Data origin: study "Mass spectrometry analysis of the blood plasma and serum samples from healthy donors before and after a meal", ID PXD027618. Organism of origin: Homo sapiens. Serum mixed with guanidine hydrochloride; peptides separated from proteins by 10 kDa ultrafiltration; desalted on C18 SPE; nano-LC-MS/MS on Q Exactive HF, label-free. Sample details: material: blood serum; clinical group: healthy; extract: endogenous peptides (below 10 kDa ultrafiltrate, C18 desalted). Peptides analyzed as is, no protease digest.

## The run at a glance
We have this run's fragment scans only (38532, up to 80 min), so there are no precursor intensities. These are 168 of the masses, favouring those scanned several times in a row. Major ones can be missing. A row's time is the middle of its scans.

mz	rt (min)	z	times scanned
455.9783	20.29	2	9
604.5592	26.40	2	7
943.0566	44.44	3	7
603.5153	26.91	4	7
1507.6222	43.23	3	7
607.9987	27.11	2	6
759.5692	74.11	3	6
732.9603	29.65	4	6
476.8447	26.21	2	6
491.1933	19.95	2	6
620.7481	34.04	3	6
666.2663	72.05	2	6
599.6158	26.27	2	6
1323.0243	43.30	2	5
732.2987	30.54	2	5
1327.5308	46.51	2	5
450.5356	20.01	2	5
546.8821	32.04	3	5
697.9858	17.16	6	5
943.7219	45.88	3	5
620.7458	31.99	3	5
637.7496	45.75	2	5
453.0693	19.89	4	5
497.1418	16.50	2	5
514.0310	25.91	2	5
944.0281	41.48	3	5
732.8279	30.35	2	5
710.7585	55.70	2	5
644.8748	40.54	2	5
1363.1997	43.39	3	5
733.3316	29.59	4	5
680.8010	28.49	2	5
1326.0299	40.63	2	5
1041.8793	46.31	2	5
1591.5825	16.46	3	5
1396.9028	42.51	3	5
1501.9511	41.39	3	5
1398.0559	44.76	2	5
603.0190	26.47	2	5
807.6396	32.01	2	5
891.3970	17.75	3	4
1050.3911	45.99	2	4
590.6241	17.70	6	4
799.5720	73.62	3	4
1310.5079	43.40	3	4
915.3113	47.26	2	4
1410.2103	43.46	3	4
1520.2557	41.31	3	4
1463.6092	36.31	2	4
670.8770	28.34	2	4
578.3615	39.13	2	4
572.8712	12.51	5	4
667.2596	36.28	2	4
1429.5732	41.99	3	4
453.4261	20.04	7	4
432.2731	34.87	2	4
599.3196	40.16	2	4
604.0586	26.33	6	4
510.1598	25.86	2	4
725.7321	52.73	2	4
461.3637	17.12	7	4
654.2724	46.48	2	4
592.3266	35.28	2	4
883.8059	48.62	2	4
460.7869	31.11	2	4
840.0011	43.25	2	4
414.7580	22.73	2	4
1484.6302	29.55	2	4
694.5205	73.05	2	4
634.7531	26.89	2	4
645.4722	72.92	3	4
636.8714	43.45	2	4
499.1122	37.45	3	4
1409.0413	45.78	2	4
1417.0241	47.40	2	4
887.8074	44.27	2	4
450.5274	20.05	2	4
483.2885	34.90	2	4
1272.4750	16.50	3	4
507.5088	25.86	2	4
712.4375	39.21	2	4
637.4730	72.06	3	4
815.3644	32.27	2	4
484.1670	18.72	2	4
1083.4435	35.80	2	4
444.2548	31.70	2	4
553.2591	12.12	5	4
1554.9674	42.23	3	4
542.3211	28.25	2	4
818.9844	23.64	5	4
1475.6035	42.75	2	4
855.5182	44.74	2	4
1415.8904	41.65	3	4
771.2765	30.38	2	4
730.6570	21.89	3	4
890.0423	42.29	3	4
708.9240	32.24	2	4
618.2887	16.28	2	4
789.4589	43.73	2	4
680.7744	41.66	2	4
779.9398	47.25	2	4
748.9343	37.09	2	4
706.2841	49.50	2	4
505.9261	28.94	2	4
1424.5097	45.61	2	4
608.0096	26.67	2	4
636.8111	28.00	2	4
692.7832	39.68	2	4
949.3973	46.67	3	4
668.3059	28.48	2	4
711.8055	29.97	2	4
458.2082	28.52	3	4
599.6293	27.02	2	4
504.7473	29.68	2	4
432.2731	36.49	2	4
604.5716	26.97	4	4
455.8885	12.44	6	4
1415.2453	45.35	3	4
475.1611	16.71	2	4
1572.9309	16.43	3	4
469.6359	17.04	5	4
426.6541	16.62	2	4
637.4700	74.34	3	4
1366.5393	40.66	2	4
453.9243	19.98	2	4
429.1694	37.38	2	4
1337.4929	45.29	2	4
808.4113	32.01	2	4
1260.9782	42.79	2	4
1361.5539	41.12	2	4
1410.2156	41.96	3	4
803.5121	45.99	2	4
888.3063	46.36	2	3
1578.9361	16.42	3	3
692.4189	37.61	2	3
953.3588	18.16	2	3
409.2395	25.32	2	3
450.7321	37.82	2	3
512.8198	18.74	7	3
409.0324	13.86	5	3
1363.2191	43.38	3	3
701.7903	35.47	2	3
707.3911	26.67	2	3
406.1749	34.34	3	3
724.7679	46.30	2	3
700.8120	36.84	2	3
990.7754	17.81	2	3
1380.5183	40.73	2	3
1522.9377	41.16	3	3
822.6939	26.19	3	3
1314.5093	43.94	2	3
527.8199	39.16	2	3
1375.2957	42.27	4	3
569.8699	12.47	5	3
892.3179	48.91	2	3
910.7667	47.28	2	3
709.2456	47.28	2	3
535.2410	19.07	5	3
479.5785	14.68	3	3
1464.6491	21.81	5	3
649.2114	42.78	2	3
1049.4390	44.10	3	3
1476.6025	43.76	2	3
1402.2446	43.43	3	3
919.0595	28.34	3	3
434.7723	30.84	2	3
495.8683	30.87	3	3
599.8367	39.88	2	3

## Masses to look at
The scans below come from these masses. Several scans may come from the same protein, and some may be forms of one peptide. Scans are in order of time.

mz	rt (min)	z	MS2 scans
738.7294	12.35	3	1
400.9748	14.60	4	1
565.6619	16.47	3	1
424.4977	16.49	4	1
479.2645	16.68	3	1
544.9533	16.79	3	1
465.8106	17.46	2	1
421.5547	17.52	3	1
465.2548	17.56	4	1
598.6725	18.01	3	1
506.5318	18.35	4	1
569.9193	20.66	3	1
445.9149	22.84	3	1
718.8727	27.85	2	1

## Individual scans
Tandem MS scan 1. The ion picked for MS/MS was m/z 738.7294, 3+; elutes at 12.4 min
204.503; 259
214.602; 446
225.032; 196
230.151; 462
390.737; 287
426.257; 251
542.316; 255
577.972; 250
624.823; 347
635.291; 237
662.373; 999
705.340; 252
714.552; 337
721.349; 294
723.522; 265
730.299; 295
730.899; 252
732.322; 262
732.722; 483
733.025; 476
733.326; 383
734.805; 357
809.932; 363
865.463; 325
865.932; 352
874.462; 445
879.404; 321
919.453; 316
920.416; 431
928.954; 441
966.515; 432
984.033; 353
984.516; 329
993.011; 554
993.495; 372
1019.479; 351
Potential peptides: {"TKKVSHVADTKVNTKAQETE": 0.90}
Protein: Melanoma-associated antigen D2 (MAGED2, Q9UNF1)
Ion assignments: 705.34 [y6], 920.42 [y8], 1019.48 [y9], 624.82 [y11++], 928.95 [y17++], 993.01 [y18++], 230.15 [b2], 390.74 [b7++], 426.26 [b8++], 966.52 [b9], 984.52 [y18-NH3++], 732.72 [parent-H2O+++]

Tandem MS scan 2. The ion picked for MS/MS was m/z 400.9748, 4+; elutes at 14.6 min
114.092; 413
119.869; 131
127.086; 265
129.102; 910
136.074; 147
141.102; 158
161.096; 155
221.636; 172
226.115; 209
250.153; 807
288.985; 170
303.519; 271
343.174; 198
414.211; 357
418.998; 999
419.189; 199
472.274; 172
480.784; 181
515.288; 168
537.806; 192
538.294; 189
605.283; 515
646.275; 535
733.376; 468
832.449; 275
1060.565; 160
Potential peptides: {"GERAINKVKSVRDE": 0.99}
Protein: WD repeat-containing protein 44 (WDR44, Q5JSH3)
Ion assignments: 419.19 [y3], 605.28 [y5], 733.38 [y6], 832.45 [y7], 480.78 [y8++], 537.81 [y9++], 472.27 [y12+++], 515.29 [y13+++], 343.17 [b3], 414.21 [b4]

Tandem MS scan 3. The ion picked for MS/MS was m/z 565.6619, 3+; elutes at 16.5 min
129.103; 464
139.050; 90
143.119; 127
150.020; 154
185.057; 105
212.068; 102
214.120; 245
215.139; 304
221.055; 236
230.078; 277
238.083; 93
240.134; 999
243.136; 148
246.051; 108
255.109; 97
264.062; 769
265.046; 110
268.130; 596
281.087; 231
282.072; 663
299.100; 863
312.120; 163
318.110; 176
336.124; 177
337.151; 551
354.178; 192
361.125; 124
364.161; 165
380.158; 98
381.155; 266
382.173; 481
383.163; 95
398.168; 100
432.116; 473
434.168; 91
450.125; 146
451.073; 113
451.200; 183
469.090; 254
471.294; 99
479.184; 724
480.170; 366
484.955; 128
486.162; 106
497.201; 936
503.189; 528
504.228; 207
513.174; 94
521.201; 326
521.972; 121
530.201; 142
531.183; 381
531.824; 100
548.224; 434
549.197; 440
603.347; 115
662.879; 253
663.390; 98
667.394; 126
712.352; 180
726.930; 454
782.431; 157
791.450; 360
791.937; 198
Potential peptides: {"IEKFDKSKLKKTET": 0.90}
Protein: Thymosin beta-4 (TMSB4X, P62328) (or a close relative)
Ion assignments: 531.82 [y9++], 662.88 [y11++], 726.93 [y12++], 484.96 [y12+++], 791.45 [y13++], 243.14 [b2], 215.14 [a2]

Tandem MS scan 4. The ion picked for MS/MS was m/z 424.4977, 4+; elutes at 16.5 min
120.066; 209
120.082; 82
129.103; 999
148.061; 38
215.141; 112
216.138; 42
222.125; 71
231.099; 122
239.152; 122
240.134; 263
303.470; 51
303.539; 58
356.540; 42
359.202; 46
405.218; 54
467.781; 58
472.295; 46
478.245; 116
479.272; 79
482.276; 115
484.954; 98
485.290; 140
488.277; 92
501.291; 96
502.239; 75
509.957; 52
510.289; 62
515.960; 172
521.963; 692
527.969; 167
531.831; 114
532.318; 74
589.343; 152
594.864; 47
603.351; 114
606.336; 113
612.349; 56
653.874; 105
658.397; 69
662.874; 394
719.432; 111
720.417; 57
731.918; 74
Same neutral mass as scan 3, in a different charge state and at about the same time. The peaks in common include that scan's y9++, y11++ and y12+++.
Potential peptides: {"IEKFDKSKLKKTET": 0.99}
Protein: Thymosin beta-4 (TMSB4X, P62328) (or a close relative)
Ion assignments: 120.07 [y1], 478.25 [y4], 606.34 [y5], 719.43 [y6], 467.78 [y8++], 531.83 [y9++], 589.34 [y10++], 662.87 [y11++], 484.95 [y12+++], 527.97 [y13+++], 231.10 [y2-H2O], 653.87 [y11-H2O++], 215.14 [a2], 120.08 [F immonium], 485.29 [y12+++ iso1]

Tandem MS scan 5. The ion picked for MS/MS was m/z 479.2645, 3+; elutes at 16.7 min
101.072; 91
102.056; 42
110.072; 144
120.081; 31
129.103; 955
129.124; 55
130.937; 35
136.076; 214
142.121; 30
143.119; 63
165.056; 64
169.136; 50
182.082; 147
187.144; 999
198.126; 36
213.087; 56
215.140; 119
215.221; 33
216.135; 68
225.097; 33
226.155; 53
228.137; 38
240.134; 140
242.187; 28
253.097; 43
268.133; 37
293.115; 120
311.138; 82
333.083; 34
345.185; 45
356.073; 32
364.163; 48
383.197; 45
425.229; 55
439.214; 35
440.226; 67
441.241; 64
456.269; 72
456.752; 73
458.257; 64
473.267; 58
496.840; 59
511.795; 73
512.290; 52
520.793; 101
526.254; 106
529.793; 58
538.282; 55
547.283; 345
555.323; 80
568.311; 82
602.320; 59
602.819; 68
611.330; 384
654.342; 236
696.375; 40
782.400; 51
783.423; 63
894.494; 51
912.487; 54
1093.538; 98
Potential peptides: {"TIKPDVQKSKEY": 0.99}
Protein: Peroxiredoxin-1 (PRDX1, Q06830)
Ion assignments: 182.08 [y1], 439.21 [y3], 526.25 [y4], 654.34 [y5], 782.40 [y6], 441.24 [y7++], 1093.54 [y9], 547.28 [y9++], 611.33 [y10++], 215.14 [b2], 555.32 [b5], 293.12 [y2-H2O], 383.20 [y6-NH3++], 602.32 [y10-H2O++], 602.82 [y10-NH3++], 538.28 [b5-NH3], 187.14 [a2], 473.27 [parent-H2O+++], 198.13 [KS-H2O internal], 213.09 [PD internal], 216.14 [KS internal], 226.16 [KP internal], 228.14 [VQ internal], 242.19 [IK internal], 568.31 [PDVQK internal], 101.07 [Q immonium], 102.06 [E immonium], 136.08 [Y immonium]

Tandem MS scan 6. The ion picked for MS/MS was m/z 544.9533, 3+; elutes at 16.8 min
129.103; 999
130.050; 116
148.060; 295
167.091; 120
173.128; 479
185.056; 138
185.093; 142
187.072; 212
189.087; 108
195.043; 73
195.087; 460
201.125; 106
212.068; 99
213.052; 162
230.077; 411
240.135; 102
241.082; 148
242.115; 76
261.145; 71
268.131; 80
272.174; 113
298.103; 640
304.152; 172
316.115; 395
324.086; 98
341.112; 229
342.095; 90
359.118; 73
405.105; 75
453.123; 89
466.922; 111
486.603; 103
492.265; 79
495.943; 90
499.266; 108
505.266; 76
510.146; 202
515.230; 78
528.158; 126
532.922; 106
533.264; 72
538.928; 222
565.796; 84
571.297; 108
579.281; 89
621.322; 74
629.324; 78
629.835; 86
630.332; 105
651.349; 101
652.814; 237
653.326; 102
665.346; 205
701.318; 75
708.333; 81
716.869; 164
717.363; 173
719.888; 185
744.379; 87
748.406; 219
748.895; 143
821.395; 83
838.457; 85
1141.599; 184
Potential peptides: {"HGPSLPQERKQAPST": 0.99}
Protein: Capping protein-inhibiting regulator of actin dynamics (CRACD, Q6ZU35)
Ion assignments: 304.15 [y3], 1141.60 [y10], 571.30 [y10++], 719.89 [y13++], 748.41 [y14++], 499.27 [y14+++], 195.09 [b2], 492.27 [b5], 717.36 [b7], 565.80 [b10++], 629.84 [b11++], 665.35 [b12++], 189.09 [y2-H2O], 621.32 [b11-NH3++], 748.90 [b14-NH3++], 167.09 [a2], 242.12 [GPS internal], 630.33 [b11++ iso1]

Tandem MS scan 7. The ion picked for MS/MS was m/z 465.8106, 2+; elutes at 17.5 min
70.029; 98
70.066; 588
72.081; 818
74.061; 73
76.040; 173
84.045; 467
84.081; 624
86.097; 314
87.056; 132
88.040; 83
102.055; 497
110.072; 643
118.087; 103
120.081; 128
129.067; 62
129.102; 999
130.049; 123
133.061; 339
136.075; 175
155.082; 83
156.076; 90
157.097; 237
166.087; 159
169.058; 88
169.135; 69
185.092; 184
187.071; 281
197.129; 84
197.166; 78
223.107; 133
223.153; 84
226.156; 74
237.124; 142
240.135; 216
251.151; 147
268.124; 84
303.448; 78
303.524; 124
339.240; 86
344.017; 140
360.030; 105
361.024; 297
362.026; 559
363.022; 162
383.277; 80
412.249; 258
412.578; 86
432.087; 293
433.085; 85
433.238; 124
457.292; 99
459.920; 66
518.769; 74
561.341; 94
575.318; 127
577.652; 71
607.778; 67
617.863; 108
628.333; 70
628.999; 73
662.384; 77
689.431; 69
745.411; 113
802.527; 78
Potential peptides: no confident match

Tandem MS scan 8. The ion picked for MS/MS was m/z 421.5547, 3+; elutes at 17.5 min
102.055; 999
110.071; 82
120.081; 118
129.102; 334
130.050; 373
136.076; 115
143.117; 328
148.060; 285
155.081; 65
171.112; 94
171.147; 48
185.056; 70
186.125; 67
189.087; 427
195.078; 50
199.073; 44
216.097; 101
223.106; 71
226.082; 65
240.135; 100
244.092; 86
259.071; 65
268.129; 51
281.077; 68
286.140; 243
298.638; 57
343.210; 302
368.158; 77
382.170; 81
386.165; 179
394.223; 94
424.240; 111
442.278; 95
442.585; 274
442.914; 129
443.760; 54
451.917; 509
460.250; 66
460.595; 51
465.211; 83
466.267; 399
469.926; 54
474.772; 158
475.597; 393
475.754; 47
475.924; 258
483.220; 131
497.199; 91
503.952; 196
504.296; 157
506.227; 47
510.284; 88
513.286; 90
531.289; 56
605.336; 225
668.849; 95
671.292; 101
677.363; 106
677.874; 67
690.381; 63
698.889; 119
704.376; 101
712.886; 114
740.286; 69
Potential peptides: {"NEATGGKYVPRA": 0.90}
Protein: Tubulin beta chain (TUBB, P07437) (or a close relative)
Ion assignments: 343.21 [y3], 442.28 [y4], 605.34 [y5], 424.24 [y8++], 474.77 [y9++], 510.28 [y10++], 244.09 [b2], 226.08 [b2-H2O], 216.10 [a2], 102.06 [E immonium], 136.08 [Y immonium]

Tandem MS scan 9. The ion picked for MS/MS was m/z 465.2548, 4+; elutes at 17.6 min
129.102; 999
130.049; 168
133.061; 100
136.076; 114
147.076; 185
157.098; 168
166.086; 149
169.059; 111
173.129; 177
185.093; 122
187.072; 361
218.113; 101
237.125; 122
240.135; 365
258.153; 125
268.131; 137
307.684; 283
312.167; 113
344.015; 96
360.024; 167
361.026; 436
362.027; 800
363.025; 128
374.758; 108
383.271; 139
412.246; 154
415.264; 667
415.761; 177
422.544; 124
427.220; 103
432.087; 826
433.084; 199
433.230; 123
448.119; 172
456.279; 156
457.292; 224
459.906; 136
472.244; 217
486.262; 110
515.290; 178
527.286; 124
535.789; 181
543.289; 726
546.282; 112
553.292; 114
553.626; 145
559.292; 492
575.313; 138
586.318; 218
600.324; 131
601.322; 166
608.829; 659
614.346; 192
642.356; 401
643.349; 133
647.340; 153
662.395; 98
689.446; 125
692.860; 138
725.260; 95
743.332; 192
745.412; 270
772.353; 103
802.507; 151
Potential peptides: {"TVRDAVVGRPSMDKKAQ": 0.99}
Protein: Atlastin-3 (ATL3, Q6DD88)
Ion assignments: 147.08 [y1], 218.11 [y2], 559.29 [y10++], 608.83 [y11++], 553.29 [y15+++], 586.32 [y16+++], 472.24 [b4], 543.29 [b5], 642.36 [b6], 692.86 [b13++], 130.05 [y1-NH3], 600.32 [y11-NH3++], 173.13 [a2], 515.29 [a5], 553.63 [y15+++ iso1]

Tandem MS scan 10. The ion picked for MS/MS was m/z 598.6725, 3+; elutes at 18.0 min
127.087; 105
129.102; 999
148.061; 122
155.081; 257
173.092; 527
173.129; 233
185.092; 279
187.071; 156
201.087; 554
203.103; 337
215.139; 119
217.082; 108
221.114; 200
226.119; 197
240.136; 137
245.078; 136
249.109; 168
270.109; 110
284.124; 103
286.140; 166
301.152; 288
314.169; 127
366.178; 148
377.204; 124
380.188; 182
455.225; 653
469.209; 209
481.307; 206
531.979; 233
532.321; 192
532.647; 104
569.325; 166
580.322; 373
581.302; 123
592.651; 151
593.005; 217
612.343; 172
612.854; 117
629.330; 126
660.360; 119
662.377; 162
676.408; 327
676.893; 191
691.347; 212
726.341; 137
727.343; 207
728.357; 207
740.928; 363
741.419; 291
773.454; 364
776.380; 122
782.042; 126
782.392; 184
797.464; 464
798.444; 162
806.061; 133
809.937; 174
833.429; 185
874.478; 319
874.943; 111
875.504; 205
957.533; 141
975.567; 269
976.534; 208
Potential peptides: {"AEIEKFDKSKLKKTE": 0.99}
Protein: Thymosin beta-4 (TMSB4X, P62328) (or a close relative)
Ion assignments: 148.06 [y1], 249.11 [y2], 377.20 [y3], 481.31 [y8++], 676.41 [y11++], 740.93 [y12++], 797.46 [y13++], 531.98 [y13+++], 201.09 [b2], 314.17 [b3], 773.45 [b13++], 173.09 [a2]

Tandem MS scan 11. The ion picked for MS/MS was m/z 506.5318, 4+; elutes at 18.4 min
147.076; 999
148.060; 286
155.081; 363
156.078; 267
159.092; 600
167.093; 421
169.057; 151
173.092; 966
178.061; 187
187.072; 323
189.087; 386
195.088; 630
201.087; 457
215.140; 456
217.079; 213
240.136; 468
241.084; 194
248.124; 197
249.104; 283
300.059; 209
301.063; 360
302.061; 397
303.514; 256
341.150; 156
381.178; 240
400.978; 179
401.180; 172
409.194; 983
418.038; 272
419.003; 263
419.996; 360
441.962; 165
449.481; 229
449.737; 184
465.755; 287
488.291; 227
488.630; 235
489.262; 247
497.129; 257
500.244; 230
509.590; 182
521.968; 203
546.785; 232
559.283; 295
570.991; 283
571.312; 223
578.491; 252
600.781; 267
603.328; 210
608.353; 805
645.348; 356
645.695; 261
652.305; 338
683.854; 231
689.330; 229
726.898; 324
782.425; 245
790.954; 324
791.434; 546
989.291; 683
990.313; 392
Against scan 10, this peptide measures about 229.10 Da heavier. Shared peaks include that scan's b2. Moved by the same mass, divided by the ion's charge: that scan's y11++ to 790.95 (y13++ here), y13+++ to 608.35 (y15+++ here).
Potential peptides: {"AEIEKFDKSKLKKTETQ": 0.90}
Protein: Thymosin beta-4 (TMSB4X, P62328) (or a close relative)
Ion assignments: 147.08 [y1], 248.12 [y2], 488.29 [y8++], 726.90 [y12++], 790.95 [y13++], 608.35 [y15+++], 201.09 [b2], 571.31 [b5], 645.35 [b11++], 782.43 [y13-NH3++], 173.09 [a2]

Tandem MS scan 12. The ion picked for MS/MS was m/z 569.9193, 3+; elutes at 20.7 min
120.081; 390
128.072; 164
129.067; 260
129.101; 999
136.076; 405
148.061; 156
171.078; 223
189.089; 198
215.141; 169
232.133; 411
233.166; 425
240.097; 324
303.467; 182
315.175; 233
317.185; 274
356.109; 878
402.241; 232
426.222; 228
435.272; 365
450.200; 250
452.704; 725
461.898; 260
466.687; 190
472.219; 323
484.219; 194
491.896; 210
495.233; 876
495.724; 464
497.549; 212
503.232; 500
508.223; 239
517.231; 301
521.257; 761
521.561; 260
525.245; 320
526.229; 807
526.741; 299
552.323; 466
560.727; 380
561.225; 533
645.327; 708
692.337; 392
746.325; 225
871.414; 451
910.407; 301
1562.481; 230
Potential peptides: unknown

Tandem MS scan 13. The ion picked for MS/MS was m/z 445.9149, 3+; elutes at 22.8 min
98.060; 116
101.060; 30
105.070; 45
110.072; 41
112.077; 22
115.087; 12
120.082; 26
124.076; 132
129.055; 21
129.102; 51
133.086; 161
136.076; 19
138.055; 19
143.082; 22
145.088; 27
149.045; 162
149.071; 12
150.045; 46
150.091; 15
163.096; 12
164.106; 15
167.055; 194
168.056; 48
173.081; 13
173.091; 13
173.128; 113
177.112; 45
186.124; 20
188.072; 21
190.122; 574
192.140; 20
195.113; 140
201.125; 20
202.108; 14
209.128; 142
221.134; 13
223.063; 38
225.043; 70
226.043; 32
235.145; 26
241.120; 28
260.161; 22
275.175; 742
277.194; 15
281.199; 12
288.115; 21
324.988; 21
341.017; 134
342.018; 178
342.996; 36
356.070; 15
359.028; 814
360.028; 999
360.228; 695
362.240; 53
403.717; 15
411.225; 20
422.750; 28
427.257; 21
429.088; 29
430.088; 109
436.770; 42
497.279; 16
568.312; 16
Potential peptides: {"SIAAATGFVKKDQ": 0.60}
Protein: Alpha-synuclein (SNCA, P37840), if the peptide is right
Ion assignments: 411.23 [y7++], 497.28 [y9++], 568.31 [y11++], 201.13 [b2], 173.13 [a2], 120.08 [F immonium]

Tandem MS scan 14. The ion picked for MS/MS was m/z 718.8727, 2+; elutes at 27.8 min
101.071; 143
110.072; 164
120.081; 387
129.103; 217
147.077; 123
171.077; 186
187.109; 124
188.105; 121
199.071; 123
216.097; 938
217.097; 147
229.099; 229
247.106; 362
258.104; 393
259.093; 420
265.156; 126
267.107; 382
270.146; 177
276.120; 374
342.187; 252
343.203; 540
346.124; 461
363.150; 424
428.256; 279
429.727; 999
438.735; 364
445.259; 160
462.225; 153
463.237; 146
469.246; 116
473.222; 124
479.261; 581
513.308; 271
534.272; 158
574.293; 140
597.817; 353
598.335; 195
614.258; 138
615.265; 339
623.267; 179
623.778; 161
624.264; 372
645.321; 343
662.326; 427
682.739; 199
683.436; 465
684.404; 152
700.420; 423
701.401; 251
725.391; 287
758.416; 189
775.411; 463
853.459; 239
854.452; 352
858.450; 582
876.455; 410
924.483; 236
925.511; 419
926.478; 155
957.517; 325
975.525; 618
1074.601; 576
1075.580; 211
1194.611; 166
Potential peptides: {"HEPVAGAITVVSQE": 0.99}
Protein: Leucine-rich repeat flightless-interacting protein 2 (LRRFIP2, Q9Y608)
Ion assignments: 276.12 [y2], 363.15 [y3], 462.23 [y4], 267.11 [b2], 463.24 [b4], 534.27 [b5], 662.33 [b7], 775.41 [b8], 876.46 [b9], 438.74 [b9++], 975.53 [b10], 1074.60 [b11], 258.10 [y2-H2O], 259.09 [y2-NH3], 346.12 [y3-NH3], 645.32 [y6-NH3], 858.45 [b9-H2O], 429.73 [b9-H2O++], 957.52 [b10-H2O], 479.26 [b10-H2O++], 187.11 [VS internal], 188.11 [SQ-CO internal], 216.10 [SQ internal], 101.07 [Q immonium], 110.07 [H immonium]

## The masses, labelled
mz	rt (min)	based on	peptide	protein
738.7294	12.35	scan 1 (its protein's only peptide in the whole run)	TKKVSHVADTKVNTKAQETE	MAGED2 (rests on one peptide)
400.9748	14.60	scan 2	GERAINKVKSVRDE	WDR44
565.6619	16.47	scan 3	IEKFDKSKLKKTET	TMSB4X (or a close relative)
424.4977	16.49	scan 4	IEKFDKSKLKKTET	TMSB4X (or a close relative)
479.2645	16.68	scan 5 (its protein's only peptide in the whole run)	TIKPDVQKSKEY	PRDX1 (rests on one peptide)
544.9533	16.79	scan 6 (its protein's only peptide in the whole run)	HGPSLPQERKQAPST	CRACD (rests on one peptide)
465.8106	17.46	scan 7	unassigned	-
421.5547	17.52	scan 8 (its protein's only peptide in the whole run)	NEATGGKYVPRA	TUBB (or a close relative) (rests on one peptide)
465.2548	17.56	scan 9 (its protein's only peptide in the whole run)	TVRDAVVGRPSMDKKAQ	ATL3 (rests on one peptide)
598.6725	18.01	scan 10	AEIEKFDKSKLKKTE	TMSB4X (or a close relative)
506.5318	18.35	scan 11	AEIEKFDKSKLKKTETQ	TMSB4X (or a close relative)
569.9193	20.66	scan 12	unassigned	-
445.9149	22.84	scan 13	SIAAATGFVKKDQ (uncertain)	SNCA, if the peptide is right
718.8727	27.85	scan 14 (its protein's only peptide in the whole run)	HEPVAGAITVVSQE	LRRFIP2 (rests on one peptide)

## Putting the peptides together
- Scans 3, 4, 10 and 11: 3 peptides of Thymosin beta-4 (TMSB4X, P62328). These scans cover residues 8-24 of its 44 residues. Each could also come from a close relative.